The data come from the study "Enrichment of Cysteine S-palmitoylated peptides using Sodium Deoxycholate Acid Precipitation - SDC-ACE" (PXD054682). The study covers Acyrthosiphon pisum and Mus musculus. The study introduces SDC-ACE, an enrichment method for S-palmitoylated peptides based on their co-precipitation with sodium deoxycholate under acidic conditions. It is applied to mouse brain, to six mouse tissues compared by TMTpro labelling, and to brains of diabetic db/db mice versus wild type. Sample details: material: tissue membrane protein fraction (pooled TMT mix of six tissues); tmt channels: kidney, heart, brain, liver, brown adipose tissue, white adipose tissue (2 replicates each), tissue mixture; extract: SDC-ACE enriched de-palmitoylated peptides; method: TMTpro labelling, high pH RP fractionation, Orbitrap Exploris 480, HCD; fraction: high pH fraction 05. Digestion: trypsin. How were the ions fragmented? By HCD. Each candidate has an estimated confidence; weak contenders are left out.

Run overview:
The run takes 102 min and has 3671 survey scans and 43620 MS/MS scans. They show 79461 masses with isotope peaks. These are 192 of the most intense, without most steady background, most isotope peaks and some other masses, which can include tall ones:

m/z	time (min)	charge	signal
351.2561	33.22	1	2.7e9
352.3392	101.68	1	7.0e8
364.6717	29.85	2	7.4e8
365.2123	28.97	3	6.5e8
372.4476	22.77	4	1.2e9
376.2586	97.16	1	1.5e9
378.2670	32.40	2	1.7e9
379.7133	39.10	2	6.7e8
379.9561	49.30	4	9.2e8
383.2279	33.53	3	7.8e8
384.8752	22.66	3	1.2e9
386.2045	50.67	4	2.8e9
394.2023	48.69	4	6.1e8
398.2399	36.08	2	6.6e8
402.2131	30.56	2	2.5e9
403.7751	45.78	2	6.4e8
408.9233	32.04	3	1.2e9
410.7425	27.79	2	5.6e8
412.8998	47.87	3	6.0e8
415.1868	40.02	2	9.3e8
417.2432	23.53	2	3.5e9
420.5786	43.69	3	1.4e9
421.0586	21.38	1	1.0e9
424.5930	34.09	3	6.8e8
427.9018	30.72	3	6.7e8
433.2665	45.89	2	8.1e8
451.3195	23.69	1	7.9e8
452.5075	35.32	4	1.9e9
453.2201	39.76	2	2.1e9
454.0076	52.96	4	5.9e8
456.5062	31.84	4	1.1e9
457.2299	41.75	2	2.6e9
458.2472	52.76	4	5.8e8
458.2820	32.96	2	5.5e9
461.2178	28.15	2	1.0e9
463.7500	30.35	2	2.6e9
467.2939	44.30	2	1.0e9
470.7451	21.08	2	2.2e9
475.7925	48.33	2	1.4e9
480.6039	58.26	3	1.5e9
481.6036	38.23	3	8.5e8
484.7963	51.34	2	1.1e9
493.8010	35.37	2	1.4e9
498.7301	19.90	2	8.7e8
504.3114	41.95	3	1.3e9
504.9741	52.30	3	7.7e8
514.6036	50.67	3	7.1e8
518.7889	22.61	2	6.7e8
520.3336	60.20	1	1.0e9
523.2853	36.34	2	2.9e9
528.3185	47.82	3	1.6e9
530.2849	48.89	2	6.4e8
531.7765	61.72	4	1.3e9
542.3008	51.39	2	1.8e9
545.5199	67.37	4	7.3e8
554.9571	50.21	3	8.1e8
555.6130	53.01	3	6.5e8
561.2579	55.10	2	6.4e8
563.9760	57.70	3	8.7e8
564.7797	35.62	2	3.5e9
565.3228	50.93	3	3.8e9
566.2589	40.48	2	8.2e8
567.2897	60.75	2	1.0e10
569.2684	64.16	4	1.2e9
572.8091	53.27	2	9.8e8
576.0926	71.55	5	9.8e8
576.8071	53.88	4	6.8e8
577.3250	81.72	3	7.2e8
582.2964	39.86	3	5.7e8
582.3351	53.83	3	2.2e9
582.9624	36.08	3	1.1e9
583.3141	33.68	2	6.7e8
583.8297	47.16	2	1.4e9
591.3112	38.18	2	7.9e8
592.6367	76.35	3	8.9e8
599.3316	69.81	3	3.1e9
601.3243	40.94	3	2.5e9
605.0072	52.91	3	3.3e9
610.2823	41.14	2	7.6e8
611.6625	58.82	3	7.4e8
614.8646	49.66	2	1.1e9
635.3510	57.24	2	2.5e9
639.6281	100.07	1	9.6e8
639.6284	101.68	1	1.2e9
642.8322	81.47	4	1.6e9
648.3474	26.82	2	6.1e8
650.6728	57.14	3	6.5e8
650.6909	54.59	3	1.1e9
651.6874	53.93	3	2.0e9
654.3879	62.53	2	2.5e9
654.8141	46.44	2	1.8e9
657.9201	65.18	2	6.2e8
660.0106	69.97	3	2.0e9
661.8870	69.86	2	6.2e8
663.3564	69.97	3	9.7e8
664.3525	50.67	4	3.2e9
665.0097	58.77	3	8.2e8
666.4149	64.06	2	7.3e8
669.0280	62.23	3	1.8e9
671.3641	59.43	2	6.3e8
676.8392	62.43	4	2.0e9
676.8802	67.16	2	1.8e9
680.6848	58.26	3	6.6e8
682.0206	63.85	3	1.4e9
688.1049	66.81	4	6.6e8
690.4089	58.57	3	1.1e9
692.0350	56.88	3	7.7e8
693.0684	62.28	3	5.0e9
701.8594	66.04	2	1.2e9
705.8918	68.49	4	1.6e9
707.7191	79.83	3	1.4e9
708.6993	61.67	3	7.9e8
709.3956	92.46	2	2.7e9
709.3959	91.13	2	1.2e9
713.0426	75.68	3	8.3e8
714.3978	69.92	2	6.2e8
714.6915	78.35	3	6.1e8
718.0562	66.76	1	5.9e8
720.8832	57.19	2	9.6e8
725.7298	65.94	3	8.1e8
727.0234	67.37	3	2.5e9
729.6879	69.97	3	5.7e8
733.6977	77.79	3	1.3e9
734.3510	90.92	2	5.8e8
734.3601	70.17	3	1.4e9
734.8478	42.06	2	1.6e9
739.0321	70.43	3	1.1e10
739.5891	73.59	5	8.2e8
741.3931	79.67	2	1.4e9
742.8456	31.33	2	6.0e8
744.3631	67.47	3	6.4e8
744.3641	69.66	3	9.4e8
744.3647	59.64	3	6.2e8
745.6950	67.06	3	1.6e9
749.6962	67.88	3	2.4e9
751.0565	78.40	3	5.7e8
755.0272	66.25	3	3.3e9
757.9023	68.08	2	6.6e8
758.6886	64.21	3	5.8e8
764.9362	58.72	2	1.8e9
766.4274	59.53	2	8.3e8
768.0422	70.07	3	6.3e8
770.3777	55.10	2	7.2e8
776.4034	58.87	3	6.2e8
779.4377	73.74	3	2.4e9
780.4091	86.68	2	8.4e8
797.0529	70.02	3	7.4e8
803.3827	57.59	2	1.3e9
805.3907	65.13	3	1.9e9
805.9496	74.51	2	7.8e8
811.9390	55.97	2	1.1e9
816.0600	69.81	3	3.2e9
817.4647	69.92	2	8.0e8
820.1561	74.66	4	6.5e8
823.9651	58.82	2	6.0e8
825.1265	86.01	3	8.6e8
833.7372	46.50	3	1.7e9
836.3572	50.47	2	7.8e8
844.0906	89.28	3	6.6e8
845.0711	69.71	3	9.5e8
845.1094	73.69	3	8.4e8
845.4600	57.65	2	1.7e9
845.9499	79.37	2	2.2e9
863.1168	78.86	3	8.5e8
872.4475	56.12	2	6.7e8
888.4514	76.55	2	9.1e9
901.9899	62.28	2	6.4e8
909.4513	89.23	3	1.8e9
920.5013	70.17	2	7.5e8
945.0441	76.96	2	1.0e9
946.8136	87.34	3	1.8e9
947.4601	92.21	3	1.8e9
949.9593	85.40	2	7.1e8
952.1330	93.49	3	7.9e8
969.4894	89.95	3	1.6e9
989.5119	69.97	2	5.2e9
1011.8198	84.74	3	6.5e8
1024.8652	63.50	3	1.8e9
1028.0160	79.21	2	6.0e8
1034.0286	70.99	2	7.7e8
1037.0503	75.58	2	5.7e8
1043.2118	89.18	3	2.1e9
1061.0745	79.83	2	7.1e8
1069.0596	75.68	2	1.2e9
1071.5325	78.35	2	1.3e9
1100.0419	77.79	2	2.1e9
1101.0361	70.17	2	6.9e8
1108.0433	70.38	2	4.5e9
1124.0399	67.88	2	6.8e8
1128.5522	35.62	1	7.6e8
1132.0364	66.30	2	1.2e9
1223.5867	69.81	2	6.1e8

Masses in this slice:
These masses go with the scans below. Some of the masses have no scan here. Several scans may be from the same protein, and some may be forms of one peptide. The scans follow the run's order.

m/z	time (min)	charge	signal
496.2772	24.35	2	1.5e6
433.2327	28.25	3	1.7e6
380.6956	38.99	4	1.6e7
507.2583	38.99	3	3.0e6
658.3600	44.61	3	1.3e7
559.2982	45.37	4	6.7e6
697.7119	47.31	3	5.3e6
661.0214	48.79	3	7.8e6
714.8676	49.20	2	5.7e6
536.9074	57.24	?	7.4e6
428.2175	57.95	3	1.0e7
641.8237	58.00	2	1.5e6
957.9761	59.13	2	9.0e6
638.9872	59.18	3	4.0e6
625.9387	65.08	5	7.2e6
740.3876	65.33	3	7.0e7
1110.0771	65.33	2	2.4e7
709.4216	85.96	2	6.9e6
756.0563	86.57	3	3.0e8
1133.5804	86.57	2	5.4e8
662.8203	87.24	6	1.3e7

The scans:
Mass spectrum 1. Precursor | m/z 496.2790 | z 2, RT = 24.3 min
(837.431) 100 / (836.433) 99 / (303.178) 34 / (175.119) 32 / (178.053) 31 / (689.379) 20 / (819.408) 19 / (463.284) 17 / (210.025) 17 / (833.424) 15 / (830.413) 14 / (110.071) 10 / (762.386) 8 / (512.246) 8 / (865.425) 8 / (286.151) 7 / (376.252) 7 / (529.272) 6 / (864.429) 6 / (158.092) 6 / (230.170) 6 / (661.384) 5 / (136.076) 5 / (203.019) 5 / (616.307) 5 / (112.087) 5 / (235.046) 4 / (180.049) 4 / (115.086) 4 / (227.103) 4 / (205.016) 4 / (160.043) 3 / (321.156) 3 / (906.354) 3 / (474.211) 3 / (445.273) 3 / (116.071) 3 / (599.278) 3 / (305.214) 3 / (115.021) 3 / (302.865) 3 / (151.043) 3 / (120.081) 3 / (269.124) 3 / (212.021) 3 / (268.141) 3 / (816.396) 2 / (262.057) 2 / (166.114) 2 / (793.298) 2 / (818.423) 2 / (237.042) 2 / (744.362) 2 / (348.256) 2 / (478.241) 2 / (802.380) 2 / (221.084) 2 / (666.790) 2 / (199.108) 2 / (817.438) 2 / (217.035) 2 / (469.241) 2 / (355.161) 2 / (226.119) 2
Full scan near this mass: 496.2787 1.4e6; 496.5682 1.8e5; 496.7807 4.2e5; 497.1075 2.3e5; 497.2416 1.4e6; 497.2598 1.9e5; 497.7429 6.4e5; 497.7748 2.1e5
Assignments: -
Possible identities: unassigned

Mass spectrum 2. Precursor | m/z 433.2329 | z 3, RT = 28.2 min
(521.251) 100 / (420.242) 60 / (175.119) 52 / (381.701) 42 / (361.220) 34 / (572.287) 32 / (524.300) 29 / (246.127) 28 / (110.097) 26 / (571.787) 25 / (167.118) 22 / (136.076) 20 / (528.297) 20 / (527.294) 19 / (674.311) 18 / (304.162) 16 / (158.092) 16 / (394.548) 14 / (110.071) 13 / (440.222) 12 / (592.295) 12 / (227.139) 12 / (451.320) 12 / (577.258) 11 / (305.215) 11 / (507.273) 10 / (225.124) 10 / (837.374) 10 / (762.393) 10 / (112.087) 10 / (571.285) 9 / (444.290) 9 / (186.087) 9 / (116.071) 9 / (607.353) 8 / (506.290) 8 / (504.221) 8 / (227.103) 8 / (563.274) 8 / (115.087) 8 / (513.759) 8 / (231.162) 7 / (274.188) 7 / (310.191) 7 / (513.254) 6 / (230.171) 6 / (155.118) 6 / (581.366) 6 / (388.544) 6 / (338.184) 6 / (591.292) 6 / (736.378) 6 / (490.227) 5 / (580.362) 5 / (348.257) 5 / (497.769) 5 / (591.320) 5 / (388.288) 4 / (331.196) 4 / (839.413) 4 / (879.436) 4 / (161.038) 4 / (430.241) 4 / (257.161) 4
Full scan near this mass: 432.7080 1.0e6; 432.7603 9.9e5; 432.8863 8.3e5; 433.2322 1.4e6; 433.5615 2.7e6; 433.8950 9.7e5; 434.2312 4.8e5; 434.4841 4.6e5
Assignments:
112.087,Imm-R-NH3
136.076,Imm-Y
158.092,y1-NH3+
175.119,y1+
231.162,b1++
304.162,y2+
305.215,whole tag
361.220,b3++
490.227,y4+
497.769,b6++
577.258,y5+
607.353,b2-NH3+
674.311,y6+
837.374,y7+
Possible identities:
  [+304.2071]-RYPSGEER [99%]
Source protein: NADH dehydrogenase [ubiquinone] iron-sulfur protein 8, mitochondrial (Ndufs8, Q8K3J1)

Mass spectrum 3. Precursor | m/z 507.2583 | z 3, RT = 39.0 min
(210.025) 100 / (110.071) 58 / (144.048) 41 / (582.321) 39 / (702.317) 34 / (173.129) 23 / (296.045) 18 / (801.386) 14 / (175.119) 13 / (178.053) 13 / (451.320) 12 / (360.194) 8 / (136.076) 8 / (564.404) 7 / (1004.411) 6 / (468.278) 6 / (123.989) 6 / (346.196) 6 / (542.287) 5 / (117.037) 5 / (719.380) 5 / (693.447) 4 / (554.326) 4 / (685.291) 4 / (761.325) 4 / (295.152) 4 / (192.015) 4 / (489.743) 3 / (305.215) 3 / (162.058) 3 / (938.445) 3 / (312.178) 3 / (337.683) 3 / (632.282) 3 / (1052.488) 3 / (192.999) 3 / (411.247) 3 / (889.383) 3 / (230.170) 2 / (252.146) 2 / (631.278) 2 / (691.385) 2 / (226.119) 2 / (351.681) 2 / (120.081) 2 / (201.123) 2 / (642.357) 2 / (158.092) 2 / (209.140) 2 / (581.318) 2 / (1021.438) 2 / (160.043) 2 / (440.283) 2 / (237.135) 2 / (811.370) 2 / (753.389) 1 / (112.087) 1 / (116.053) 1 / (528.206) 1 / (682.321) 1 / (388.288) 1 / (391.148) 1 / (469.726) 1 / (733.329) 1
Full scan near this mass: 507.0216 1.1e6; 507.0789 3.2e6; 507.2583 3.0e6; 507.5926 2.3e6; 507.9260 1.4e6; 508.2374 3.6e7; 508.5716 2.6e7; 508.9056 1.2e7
Assignments:
110.071,Imm-H
112.087,Imm-R-NH3
136.076,Imm-Y
158.092,y1-NH3+
175.119,y1+
209.140,internal-HV-CO
237.135,internal-HV
295.152,y2-NH3+
305.215,whole tag
312.178,y2+
351.681,b3-NH3++
360.194,b3++
391.148,internal-VC[+57.0215]M
411.247,y3+
440.283,a1+
468.278,b1+
469.726,y7++
489.743,b5++
528.206,internal-HVC[+57.0215]M
542.287,y4+
554.326,a2+
582.321,b2+
685.291,y5-NH3+
691.385,a3+
702.317,y5+
719.380,b3+
801.386,y6+
938.445,y7+
1052.488,y8+
Possible identities:
  [+304.2071]-YNHVC[+57.0215]MVHR [99%]
Source protein: Tryptophan 2,3-dioxygenase (Tdo2, P48776)

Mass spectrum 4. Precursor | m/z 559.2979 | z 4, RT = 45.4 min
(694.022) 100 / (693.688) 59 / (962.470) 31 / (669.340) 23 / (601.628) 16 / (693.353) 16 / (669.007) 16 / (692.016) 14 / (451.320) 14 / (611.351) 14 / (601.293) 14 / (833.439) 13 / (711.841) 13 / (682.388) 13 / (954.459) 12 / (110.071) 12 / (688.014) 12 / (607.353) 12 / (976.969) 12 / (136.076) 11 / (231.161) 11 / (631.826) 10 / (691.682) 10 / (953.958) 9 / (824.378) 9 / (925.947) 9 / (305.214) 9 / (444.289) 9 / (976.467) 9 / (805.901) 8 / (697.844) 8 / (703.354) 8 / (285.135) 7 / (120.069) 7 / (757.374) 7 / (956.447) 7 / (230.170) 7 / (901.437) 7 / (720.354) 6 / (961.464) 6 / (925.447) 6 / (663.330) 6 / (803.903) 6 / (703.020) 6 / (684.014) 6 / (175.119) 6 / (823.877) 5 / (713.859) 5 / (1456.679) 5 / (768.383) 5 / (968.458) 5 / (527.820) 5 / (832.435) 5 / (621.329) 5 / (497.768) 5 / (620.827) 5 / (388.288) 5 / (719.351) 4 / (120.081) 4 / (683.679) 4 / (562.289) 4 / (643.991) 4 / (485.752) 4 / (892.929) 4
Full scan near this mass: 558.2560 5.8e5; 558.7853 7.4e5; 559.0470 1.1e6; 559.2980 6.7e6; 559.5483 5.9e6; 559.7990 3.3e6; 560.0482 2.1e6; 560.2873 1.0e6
Assignments:
136.076,Imm-Y
231.161,b1++
305.214,whole tag
451.320,y1+
497.768,b6++
562.289,b7++
607.353,b2-NH3+
611.351,y2+
620.827,y7++
621.329,y7++ 13C
631.826,b8-NH3++
682.388,y3+
711.841,b9-NH3++
713.859,y9++
720.354,b9++
757.374,y10++
768.383,b10-NH3++
803.903,b11-NH3++
805.901,y11++
Possible identities:
  [+304.2071]-RYPSGEERC[+57.0215]IAC[+57.0215]K[+304.2071] [99%]
Source protein: NADH dehydrogenase [ubiquinone] iron-sulfur protein 8, mitochondrial (Ndufs8, Q8K3J1)

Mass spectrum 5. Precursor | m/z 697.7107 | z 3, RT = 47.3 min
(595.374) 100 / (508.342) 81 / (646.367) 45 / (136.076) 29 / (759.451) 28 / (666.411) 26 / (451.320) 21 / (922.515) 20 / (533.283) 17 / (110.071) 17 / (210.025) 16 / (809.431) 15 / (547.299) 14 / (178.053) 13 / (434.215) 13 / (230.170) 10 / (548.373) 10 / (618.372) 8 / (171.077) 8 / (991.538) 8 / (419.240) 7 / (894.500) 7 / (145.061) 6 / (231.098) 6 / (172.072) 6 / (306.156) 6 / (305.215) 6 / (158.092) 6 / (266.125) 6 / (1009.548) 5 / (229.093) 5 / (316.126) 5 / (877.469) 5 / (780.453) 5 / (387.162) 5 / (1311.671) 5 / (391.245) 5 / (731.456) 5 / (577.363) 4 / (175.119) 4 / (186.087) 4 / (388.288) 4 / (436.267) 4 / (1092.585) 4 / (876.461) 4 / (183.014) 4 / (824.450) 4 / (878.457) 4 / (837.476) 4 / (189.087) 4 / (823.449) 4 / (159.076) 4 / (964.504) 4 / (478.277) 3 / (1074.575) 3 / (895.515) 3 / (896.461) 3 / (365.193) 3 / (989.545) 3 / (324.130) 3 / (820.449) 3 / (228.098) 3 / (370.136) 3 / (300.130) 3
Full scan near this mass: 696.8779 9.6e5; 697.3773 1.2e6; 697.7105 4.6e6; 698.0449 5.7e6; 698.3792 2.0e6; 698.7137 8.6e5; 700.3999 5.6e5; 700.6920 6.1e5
Assignments:
110.071,Imm-H
136.076,Imm-Y
145.061,internal-SG
158.092,internal-NA-CO
159.076,internal-AS
171.077,internal-ST-H2O
172.072,internal-GN
186.087,internal-NA
189.087,internal-ST
229.093,internal-GGN
266.125,internal-HQ
300.130,internal-GGNA
305.215,whole tag
306.156,internal-PAH
316.126,internal-SGGN
365.193,internal-HQV
391.245,a4+
419.240,b4+
434.215,internal-PAHQ
451.320,y1+
478.277,internal-HQVL
508.342,y2+
533.283,y9-NH3++
547.299,b5+
577.363,y3-H2O+
595.374,y3+
618.372,a6+
646.367,b6+
666.411,y4+
731.456,a7+
759.451,b7+
780.453,y5+
820.449,y6-NH3+
837.476,y6+
877.469,y7-NH3+
894.500,y7+
922.515,b8+
964.504,y8-NH3+
991.538,b9-H2O+
1009.548,b9+
1092.585,b10-H2O+
1311.671,b13+
Possible identities:
  IPAHQVLYSTSGGNASGK[+304.2071] [99%]
Source protein: Myoferlin (Myof, Q69ZN7)

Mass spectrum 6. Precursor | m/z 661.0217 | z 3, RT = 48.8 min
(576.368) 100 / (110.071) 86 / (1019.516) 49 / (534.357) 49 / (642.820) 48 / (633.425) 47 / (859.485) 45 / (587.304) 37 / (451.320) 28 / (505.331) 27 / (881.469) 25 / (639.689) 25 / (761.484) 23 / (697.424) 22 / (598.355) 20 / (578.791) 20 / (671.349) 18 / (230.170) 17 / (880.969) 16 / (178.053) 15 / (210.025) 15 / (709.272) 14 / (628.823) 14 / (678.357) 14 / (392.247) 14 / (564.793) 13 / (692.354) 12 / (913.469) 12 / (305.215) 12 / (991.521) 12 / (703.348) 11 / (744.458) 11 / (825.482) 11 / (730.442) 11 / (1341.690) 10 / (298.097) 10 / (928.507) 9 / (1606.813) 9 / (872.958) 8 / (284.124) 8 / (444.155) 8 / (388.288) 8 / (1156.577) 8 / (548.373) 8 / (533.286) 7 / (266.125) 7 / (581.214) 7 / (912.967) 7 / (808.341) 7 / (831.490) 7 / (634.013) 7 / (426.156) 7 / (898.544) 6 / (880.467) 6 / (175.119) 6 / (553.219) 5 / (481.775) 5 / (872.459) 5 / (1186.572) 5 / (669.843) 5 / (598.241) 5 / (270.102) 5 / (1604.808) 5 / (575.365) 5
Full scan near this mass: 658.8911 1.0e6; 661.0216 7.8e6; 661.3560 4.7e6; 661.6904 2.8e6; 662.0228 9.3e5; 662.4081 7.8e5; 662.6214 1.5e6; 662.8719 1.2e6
Assignments:
110.071,Imm-H
266.125,internal-HQ
270.102,internal-C[+57.0215]H-CO
284.124,internal-PGE
298.097,internal-C[+57.0215]H
305.215,whole tag
392.247,b1+
426.156,internal-C[+57.0215]HQ
444.155,internal-PGEC[+57.0215]
451.320,y1+
481.775,y5++
505.331,b2+
534.357,y2-CH4SO+
548.373,a3+
576.368,b3+
578.791,b8++
581.214,internal-PGEC[+57.0215]H
598.355,y2+
633.425,y3-CH4SO+
639.689,precursor-CH4SO+++
642.820,b9++
671.349,y9-CH4SO++
692.354,b10++
697.424,y3+
703.348,y9++
709.272,internal-PGEC[+57.0215]HQ
730.442,b5+
761.484,y4-CH4SO+
825.482,y4+
831.490,a6+
859.485,b6+
898.544,y5-CH4SO+
991.521,a7+
1019.516,b7+
1156.577,b8+
1341.690,y9-CH4SO+
Possible identities:
  [+304.2071]-SLAPGEC[+57.0215]HQVM[+15.9949]K[+304.2071] [99%]
Source protein: Microtubule-actin cross-linking factor 1, isoforms 1/2/3/4 (Macf1, Q9QXZ0)

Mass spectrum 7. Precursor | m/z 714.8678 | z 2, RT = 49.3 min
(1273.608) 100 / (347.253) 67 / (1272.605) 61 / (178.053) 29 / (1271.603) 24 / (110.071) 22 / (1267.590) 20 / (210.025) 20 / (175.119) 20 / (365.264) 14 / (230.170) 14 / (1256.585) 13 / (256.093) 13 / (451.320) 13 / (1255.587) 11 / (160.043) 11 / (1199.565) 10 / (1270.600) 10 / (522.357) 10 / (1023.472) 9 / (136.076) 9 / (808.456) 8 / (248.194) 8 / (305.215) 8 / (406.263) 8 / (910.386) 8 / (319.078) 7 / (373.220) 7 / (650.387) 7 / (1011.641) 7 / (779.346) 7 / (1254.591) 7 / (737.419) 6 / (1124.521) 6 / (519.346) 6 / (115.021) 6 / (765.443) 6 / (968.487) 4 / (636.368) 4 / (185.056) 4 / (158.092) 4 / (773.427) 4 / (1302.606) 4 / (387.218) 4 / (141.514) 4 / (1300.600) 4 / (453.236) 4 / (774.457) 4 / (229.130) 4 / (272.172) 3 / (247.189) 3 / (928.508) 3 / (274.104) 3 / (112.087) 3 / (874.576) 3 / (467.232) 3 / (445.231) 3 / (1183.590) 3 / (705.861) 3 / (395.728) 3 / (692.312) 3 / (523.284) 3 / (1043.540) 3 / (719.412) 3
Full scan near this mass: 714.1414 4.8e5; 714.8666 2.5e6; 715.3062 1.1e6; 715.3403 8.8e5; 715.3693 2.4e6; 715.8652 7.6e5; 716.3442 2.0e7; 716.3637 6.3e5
Assignments:
112.087,Imm-R-NH3
158.092,y1-NH3+
175.119,y1+
229.130,y2-NH3+
305.215,whole tag
406.263,b1+
519.346,b2+
650.387,b3+
692.312,y6+
705.861,precursor-H2O++
719.412,b4-H2O+
737.419,b4+
779.346,y7+
808.456,b5+
910.386,y8+
968.487,b6+
1023.472,y9+
Possible identities:
  [+304.2071]-TLMSAC[+57.0215]SQAR [99%]
Source protein: Protein DOP1A (Dop1a, Q8BL99)

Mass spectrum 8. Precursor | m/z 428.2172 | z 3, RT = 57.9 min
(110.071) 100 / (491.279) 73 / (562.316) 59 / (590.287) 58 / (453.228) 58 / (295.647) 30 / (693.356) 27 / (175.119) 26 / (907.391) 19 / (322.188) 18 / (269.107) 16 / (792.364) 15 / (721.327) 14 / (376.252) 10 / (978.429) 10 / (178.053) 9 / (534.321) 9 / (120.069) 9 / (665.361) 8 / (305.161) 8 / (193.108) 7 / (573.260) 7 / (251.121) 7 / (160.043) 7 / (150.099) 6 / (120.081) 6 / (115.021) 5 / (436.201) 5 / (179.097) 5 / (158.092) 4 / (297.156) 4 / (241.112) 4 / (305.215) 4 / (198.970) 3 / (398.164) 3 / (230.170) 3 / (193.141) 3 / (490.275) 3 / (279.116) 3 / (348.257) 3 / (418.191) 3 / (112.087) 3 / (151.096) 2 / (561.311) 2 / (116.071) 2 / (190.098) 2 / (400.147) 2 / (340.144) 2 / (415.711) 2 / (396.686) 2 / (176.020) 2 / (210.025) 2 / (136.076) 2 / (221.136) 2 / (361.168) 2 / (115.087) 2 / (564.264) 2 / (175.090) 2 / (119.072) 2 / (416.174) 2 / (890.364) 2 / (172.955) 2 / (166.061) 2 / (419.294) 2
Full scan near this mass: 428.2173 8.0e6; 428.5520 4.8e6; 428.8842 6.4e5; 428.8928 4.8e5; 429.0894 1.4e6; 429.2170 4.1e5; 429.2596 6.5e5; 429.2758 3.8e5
Assignments:
110.071,Imm-H
112.087,Imm-R-NH3
120.081,Imm-F
158.092,y1-NH3+
175.119,y1+
241.112,y5+++
251.121,internal-MF-CO
269.107,internal-MH
279.116,internal-MF
295.647,y4++
305.161,y2-NH3+
305.215,whole tag
322.188,y2+
340.144,internal-AMH
348.257,a1+
361.168,y5++
376.252,b1+
396.686,y6++
400.147,internal-MHM
415.711,b5++
416.174,internal-HMF
436.201,y3-NH3+
453.228,y3+
491.279,b2+
534.321,a3+
562.316,b3+
573.260,y4-NH3+
590.287,y4+
665.361,a4+
693.356,b4+
721.327,y5+
792.364,y6+
890.364,y7-NH3+
907.391,y7+
Possible identities:
  [+304.2071]-ADAMHMFR [99%]
Source protein: Sodium/mannose cotransporter SLC5A10 (Slc5a10, Q5SWY8)

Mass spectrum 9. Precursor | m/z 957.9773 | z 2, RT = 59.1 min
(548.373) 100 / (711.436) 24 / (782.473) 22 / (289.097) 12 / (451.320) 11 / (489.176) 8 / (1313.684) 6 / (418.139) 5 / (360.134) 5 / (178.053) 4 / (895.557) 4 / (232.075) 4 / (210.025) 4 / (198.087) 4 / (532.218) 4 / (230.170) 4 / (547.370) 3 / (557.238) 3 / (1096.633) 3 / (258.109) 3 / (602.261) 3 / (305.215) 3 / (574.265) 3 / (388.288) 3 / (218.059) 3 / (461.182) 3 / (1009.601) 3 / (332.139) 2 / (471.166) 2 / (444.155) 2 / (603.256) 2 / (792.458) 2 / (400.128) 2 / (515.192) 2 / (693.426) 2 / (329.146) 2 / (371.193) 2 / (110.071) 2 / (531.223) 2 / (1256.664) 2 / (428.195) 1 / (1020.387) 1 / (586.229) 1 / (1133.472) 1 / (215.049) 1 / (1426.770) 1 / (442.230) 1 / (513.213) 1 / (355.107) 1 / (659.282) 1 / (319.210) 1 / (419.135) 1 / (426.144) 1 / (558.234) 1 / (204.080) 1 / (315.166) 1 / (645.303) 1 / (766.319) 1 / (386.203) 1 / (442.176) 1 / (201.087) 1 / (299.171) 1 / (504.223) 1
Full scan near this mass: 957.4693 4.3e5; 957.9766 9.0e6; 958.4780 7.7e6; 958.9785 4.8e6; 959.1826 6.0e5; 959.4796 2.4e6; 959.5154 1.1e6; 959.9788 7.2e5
Assignments:
201.087,internal-AE
204.080,a2+
218.059,internal-C[+57.0215]G
232.075,b2+
258.109,internal-GAE
289.097,b3+
299.171,internal-NIA
305.215,whole tag
315.166,internal-SNI
332.139,a4+
360.134,b4+
371.193,internal-GAEI
386.203,internal-SNIA
418.139,internal-C[+57.0215]GAE
419.135,internal-GC[+57.0215]SN
451.320,y1+
461.182,a5+
471.166,b5-H2O+
489.176,b5+
548.373,y2+
574.265,a6+
602.261,b6+
659.282,b7+
693.426,y3-H2O+
711.436,y3+
782.473,y4+
895.557,y5+
1009.601,y6+
1020.387,b10+
1096.633,y7+
1133.472,b11+
1256.664,y8+
1313.684,y9+
1426.770,y10+
Possible identities:
  AC[+57.0215]GAEIGC[+57.0215]SNIAYPK[+304.2071] [99%]
Source protein: Sodium/mannose cotransporter SLC5A10 (Slc5a10, Q5SWY8)

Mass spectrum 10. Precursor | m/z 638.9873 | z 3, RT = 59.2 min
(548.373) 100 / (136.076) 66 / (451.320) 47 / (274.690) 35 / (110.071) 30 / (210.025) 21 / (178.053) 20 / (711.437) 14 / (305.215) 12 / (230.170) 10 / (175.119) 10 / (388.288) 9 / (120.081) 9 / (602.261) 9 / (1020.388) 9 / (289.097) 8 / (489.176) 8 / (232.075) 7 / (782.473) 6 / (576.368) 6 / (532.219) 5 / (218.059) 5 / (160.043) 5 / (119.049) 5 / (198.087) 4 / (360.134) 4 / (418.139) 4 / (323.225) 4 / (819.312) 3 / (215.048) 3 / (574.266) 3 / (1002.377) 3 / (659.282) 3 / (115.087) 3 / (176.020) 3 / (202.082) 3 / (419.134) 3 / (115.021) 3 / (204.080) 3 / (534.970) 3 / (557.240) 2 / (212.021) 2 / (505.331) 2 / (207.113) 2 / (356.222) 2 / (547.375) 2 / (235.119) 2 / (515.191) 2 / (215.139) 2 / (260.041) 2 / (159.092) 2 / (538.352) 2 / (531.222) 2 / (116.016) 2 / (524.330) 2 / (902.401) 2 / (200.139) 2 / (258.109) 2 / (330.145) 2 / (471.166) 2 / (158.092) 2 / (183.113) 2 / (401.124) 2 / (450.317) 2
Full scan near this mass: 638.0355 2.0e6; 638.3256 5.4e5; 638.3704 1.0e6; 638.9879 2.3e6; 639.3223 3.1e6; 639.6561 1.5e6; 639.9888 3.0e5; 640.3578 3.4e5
The same neutral mass as scan 9, in a different charge state and at about the same time. Recurring here: that scan's b5+, b6+, b7+, b10+, y1+, y2+, y3+ and y4+.
Assignments:
136.076,Imm-Y
202.082,internal-SN
204.080,a2+
218.059,internal-C[+57.0215]G
232.075,b2+
258.109,internal-GAE
274.690,y2++
289.097,b3+
305.215,whole tag
356.222,y3++
360.134,b4+
418.139,internal-C[+57.0215]GAE
419.134,internal-GC[+57.0215]SN
451.320,y1+
471.166,b5-H2O+
489.176,b5+
548.373,y2+
574.266,a6+
602.261,b6+
659.282,b7+
711.437,y3+
782.473,y4+
819.312,b8+
1002.377,b10-H2O+
1020.388,b10+
Possible identities:
  AC[+57.0215]GAEIGC[+57.0215]SNIAYPK[+304.2071] [99%]
Source protein: Sodium/mannose cotransporter SLC5A10 (Slc5a10, Q5SWY8)

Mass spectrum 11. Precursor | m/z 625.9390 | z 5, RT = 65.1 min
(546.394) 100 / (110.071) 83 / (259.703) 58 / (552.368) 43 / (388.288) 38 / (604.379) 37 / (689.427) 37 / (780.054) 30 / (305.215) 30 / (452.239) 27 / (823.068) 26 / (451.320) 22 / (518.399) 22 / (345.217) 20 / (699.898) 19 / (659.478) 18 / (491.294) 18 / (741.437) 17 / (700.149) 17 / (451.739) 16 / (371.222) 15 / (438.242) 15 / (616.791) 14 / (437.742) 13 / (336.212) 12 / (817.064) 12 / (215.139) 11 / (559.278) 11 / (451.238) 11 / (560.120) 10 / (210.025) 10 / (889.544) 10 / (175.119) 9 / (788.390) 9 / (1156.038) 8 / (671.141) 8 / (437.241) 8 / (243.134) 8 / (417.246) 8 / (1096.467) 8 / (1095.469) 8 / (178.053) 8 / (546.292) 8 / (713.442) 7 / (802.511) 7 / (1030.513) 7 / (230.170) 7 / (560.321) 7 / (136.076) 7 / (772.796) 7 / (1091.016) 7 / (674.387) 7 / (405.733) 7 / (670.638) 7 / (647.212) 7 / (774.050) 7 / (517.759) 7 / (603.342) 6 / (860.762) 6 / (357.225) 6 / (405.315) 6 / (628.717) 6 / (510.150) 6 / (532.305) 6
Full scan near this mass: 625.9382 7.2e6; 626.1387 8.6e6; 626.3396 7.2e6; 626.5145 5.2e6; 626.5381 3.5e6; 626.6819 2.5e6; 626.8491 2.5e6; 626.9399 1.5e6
Assignments:
110.071,Imm-H
215.139,internal-LE-CO
243.134,internal-LE
305.215,whole tag
336.212,y3-H2O++
345.217,y3++
357.225,internal-SRL
405.315,a1+
451.320,y1+
518.399,a2+
546.394,b2+
552.368,y2+
659.478,b3+
689.427,y3+
780.054,y18+++
802.511,y4+
823.068,y19+++
860.762,y20+++
889.544,y5+
Possible identities:
  K[+304.2071]LLEGEESRLESGMQNMSIHTK[+304.2071] [75%]
  [+304.2071]-KLLEGEESRLESGMQNMSIHTK[+304.2071] [15%]
Localization is not certain.
Source protein: Keratin, type II cytoskeletal 8 (Krt8, P11679) (or a close relative)

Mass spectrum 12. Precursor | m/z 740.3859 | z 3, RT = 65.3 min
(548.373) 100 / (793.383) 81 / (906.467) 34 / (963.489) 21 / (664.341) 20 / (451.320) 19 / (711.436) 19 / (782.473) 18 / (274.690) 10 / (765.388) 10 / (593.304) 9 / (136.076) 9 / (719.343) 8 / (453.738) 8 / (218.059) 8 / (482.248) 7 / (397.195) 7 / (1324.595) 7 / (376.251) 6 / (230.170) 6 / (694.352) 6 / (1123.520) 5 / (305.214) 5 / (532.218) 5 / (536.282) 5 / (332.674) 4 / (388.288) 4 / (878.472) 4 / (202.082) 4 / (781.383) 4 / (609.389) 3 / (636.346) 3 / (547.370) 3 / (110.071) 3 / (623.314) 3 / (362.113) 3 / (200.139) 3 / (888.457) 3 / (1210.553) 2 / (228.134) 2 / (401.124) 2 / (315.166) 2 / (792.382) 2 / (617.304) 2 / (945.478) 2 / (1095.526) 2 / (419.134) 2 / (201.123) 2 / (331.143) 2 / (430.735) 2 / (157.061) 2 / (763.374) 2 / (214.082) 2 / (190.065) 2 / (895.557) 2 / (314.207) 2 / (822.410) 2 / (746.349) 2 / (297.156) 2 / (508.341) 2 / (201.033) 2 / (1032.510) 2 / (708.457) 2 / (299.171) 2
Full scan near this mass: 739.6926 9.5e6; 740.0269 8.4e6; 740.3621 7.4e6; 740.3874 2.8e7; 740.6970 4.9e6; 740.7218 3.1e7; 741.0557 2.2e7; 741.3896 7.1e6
Compared with scan 10, this peptide measures about 304.20 Da heavier. The peaks in common include that scan's y1+, y2+, y2++, y3+ and y4+. Moved by the same mass: scan 10's b2+ to 536.282, b3+ to 593.304, b4+ to 664.341, b5+ to 793.383, b6+ to 906.467.
Assignments:
136.076,Imm-Y
190.065,internal-C[+57.0215]G-CO
200.139,internal-NI-CO
202.082,internal-SN
218.059,internal-C[+57.0215]G
228.134,internal-NI
274.690,y2++
297.156,internal-SNI-H2O
299.171,internal-NIA
305.214,whole tag
315.166,internal-SNI
331.143,internal-IGC[+57.0215]
362.113,internal-C[+57.0215]SN
376.251,b1+
419.134,internal-GC[+57.0215]SN
451.320,y1+
536.282,b2+
548.373,y2+
593.304,b3+
636.346,a4+
664.341,b4+
711.436,y3+
765.388,a5+
782.473,y4+
793.383,b5+
878.472,a6+
888.457,b6-H2O+
895.557,y5+
906.467,b6+
945.478,b7-H2O+
963.489,b7+
1095.526,a8+
1123.520,b8+
1210.553,b9+
1324.595,b10+
Possible identities:
  [+304.2071]-AC[+57.0215]GAEIGC[+57.0215]SNIAYPK[+304.2071] [99%]
Source protein: Sodium/mannose cotransporter SLC5A10 (Slc5a10, Q5SWY8)

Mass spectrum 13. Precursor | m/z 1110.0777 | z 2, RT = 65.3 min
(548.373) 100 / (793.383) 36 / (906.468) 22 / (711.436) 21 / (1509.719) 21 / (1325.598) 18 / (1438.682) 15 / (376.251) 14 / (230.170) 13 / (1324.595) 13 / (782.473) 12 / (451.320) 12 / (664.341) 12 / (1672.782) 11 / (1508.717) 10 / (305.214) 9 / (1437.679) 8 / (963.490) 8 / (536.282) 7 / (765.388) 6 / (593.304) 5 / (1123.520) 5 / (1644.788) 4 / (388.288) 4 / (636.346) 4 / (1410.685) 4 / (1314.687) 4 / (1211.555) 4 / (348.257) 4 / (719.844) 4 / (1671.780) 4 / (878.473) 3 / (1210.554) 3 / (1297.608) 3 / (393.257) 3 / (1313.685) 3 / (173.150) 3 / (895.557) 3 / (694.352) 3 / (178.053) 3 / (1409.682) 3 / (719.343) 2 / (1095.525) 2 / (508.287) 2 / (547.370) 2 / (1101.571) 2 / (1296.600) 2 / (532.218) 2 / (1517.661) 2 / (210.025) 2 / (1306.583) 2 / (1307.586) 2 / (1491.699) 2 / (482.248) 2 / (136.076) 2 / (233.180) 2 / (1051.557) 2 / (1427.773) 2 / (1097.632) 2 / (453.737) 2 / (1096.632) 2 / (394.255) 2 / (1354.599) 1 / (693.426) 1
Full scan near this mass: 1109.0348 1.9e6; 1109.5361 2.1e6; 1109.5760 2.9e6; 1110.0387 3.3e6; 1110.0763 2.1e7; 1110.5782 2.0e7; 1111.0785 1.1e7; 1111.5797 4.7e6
Same neutral mass as scan 12, in a different charge state and at about the same time. Recurring here: scan 12's b8+, b9+, b10+, y1+, y2+, y3+, y4+ and y5+.
Assignments:
136.076,Imm-Y
305.214,whole tag
348.257,a1+
376.251,b1+
451.320,y1+
508.287,a2+
536.282,b2+
548.373,y2+
593.304,b3+
636.346,a4+
664.341,b4+
693.426,y3-H2O+
711.436,y3+
765.388,a5+
782.473,y4+
793.383,b5+
878.473,a6+
895.557,y5+
906.468,b6+
963.490,b7+
1095.525,a8+
1096.632,y7+
1097.632,y7+ 13C
1101.571,precursor-NH3++
1123.520,b8+
1210.554,b9+
1211.555,b9+ 13C
1296.600,a10+
1297.608,a10+ 13C
1306.583,b10-H2O+
1307.586,b10-H2O+ 13C
1313.685,y9+
1314.687,y9+ 13C
1324.595,b10+
1325.598,b10+ 13C
1409.682,a11+
1410.685,a11+ 13C
1437.679,b11+
1491.699,b12-NH3+
1508.717,b12+
1671.780,b13+
Possible identities:
  [+304.2071]-AC[+57.0215]GAEIGC[+57.0215]SNIAYPK[+304.2071] [99%]
Source protein: Sodium/mannose cotransporter SLC5A10 (Slc5a10, Q5SWY8)

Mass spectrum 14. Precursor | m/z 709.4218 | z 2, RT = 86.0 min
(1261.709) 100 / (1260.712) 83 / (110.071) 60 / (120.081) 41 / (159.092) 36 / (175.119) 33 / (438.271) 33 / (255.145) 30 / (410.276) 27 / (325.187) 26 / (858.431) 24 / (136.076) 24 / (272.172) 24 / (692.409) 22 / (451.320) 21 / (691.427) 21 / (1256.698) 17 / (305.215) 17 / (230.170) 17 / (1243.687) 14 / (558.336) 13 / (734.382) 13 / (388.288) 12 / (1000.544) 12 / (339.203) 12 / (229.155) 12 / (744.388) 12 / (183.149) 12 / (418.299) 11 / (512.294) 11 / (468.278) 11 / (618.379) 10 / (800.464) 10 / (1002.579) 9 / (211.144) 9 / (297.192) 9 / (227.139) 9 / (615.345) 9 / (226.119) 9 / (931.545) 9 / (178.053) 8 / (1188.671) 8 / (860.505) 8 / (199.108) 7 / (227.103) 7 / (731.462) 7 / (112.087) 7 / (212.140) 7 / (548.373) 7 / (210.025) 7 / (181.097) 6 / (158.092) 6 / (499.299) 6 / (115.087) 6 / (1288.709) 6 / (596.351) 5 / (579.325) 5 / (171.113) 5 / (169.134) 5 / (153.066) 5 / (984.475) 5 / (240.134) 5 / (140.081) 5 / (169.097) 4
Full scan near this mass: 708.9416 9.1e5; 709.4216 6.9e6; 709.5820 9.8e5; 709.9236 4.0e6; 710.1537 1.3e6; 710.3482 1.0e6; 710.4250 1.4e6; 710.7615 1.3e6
Assignments:
112.087,Imm-R-NH3
158.092,y1-NH3+
175.119,y1+
305.215,whole tag
418.299,b1+
558.336,y5+
618.379,b3+
731.462,b4+
800.464,y7+
860.505,b5+
931.545,b6+
1000.544,y9+
1002.579,b7+
Possible identities:
  [+304.2071]-LAELEAALQR [90%]
Source protein: Keratin, type II cytoskeletal 8 (Krt8, P11679) (or a close relative)

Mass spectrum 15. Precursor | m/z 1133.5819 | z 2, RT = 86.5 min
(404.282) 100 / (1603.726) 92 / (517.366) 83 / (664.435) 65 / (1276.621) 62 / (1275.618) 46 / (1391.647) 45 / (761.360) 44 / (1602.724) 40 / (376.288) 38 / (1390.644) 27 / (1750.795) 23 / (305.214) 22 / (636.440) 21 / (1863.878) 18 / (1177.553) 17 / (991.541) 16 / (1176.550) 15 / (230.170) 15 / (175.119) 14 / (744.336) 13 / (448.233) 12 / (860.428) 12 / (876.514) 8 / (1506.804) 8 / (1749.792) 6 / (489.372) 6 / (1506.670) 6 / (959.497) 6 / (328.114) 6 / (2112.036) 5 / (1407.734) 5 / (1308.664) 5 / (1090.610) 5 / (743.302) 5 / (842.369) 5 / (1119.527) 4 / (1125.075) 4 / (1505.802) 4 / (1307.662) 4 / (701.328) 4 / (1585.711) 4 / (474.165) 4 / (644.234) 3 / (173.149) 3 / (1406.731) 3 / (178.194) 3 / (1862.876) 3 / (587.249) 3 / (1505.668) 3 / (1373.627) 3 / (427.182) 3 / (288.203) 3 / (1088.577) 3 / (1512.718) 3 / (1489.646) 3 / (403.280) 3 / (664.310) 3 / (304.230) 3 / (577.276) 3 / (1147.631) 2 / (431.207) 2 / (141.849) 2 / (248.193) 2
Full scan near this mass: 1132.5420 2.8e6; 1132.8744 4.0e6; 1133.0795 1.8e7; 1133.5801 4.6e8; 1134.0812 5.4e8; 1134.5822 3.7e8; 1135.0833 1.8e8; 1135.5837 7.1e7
Assignments:
175.119,y1+
288.203,y2+
305.214,whole tag
328.114,internal-PDD
376.288,a1+
404.282,b1+
427.182,internal-PDDV
431.207,y3-NH3+
448.233,y3+
474.165,internal-PSEC[+57.0215]
489.372,a2+
517.366,b2+
577.276,y4+
587.249,internal-PSEC[+57.0215]L
636.440,a3+
644.234,internal-PDDVGC[+57.0215]
664.310,y5+
664.435,b3+
744.336,y6-NH3+
761.360,y6+
860.428,y7+
876.514,b5+
959.497,y8+
991.541,b6+
1090.610,b7+
1119.527,y9+
1125.075,precursor-NH3++
1147.631,b8+
1176.550,y10+
1177.553,y10+ 13C
1275.618,y11+
1276.621,y11+ 13C
1307.662,b9+
1308.664,b9+ 13C
1373.627,y12-NH3+
1390.644,y12+
1391.647,y12+ 13C
1406.731,b10+
1407.734,b10+ 13C
1505.668,y13+
1505.802,b11+
1585.711,y14-NH3+
1602.724,y14+
1749.792,y15+
1862.876,y16+
Possible identities:
  [+304.2071]-VLFPDDVGC[+57.0215]VVPSEC[+57.0215]LR [99%]
Source protein: Sodium/mannose cotransporter SLC5A10 (Slc5a10, Q5SWY8)

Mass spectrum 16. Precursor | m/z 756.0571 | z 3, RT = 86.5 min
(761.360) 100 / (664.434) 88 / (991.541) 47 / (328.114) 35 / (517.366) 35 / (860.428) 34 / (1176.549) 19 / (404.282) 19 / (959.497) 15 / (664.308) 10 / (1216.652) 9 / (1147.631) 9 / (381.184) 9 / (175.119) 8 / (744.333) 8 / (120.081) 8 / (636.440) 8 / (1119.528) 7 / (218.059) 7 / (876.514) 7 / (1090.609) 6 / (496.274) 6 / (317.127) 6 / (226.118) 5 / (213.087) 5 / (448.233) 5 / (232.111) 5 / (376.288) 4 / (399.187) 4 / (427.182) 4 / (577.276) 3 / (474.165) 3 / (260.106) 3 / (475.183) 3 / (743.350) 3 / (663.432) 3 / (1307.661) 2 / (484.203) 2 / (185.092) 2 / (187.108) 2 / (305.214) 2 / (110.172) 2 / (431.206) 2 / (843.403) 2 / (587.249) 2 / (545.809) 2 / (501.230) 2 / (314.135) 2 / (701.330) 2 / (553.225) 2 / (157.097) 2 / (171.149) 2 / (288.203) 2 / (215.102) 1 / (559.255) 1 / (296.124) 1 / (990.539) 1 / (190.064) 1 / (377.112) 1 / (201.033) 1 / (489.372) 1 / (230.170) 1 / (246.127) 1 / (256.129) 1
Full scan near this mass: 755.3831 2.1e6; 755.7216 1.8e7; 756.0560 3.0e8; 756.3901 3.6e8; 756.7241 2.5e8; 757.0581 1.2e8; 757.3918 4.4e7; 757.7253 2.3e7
Same neutral mass as scan 15, in a different charge state and at about the same time. Shared peaks include scan 15's y3+, y4+, y5+, y6+, y7+, y8+, y9+ and y10+.
Assignments:
120.081,Imm-F
157.097,internal-VG
175.119,y1+
185.092,internal-PS
187.108,internal-DV-CO
190.064,internal-GC[+57.0215]-CO
213.087,internal-PD
215.102,internal-DV
218.059,internal-GC[+57.0215]
232.111,internal-C[+57.0215]V-CO
260.106,internal-C[+57.0215]V
288.203,y2+
296.124,internal-PSE-H2O
305.214,whole tag
314.135,internal-PSE
317.127,internal-VGC[+57.0215]
328.114,internal-PDD
376.288,a1+
377.112,internal-SEC[+57.0215]
381.184,y6++
404.282,b1+
427.182,internal-PDDV
431.206,y3-NH3+
448.233,y3+
474.165,internal-PSEC[+57.0215]
475.183,internal-FPDD
484.203,internal-PDDVG
489.372,a2+
517.366,b2+
577.276,y4+
587.249,internal-PSEC[+57.0215]L
636.440,a3+
664.308,y5+
664.434,b3+
743.350,y6-H2O+
744.333,y6-NH3+
761.360,y6+
843.403,y7-NH3+
860.428,y7+
876.514,b5+
959.497,y8+
991.541,b6+
1090.609,b7+
1119.528,y9+
1147.631,b8+
1176.549,y10+
1307.661,b9+
Possible identities:
  [+304.2071]-VLFPDDVGC[+57.0215]VVPSEC[+57.0215]LR [99%]
Source protein: Sodium/mannose cotransporter SLC5A10 (Slc5a10, Q5SWY8)

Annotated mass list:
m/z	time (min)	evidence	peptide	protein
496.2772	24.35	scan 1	not assigned	-
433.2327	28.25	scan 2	[+304.2071]-RYPSGEER	Ndufs8
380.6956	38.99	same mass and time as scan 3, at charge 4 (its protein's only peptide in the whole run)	[+304.2071]-YNHVC[+57.0215]MVHR	Tdo2 (rests on one peptide)
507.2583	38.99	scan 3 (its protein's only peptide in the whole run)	[+304.2071]-YNHVC[+57.0215]MVHR	Tdo2 (rests on one peptide)
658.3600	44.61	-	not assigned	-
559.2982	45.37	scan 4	[+304.2071]-RYPSGEERC[+57.0215]IAC[+57.0215]K[+304.2071]	Ndufs8
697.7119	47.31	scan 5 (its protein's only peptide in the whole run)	IPAHQVLYSTSGGNASGK[+304.2071]	Myof (rests on one peptide)
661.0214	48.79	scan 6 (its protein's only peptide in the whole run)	[+304.2071]-SLAPGEC[+57.0215]HQVM[+15.9949]K[+304.2071]	Macf1 (rests on one peptide)
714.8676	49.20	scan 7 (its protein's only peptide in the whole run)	[+304.2071]-TLMSAC[+57.0215]SQAR	Dop1a (rests on one peptide)
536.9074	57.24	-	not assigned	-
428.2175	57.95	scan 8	[+304.2071]-ADAMHMFR	Slc5a10
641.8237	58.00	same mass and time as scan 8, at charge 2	[+304.2071]-ADAMHMFR	Slc5a10
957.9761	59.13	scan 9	AC[+57.0215]GAEIGC[+57.0215]SNIAYPK[+304.2071]	Slc5a10
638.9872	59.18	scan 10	AC[+57.0215]GAEIGC[+57.0215]SNIAYPK[+304.2071]	Slc5a10
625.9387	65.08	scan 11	K[+304.2071]LLEGEESRLESGMQNMSIHTK[+304.2071] (site uncertain)	Krt8 (or a close relative)
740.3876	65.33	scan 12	[+304.2071]-AC[+57.0215]GAEIGC[+57.0215]SNIAYPK[+304.2071]	Slc5a10
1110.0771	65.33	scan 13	[+304.2071]-AC[+57.0215]GAEIGC[+57.0215]SNIAYPK[+304.2071]	Slc5a10
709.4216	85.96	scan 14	[+304.2071]-LAELEAALQR	Krt8 (or a close relative)
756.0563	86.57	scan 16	[+304.2071]-VLFPDDVGC[+57.0215]VVPSEC[+57.0215]LR	Slc5a10
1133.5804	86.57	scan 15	[+304.2071]-VLFPDDVGC[+57.0215]VVPSEC[+57.0215]LR	Slc5a10
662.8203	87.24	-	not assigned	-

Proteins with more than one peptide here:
- Scans 2 and 4: 2 peptides of NADH dehydrogenase [ubiquinone] iron-sulfur protein 8, mitochondrial (Ndufs8, Q8K3J1). These scans cover residues 105-117 of its 212 residues.
- Scans 8, 9, 10, 12, 13, 15 and 16: 3 peptides of Sodium/mannose cotransporter SLC5A10 (Slc5a10, Q5SWY8). These scans cover residues 247-254 and 324-355 of its 596 residues.
- Scans 11 and 14: 2 peptides of Keratin, type II cytoskeletal 8 (Krt8, P11679). These scans cover residues 359-368 and 399-420 of its 490 residues.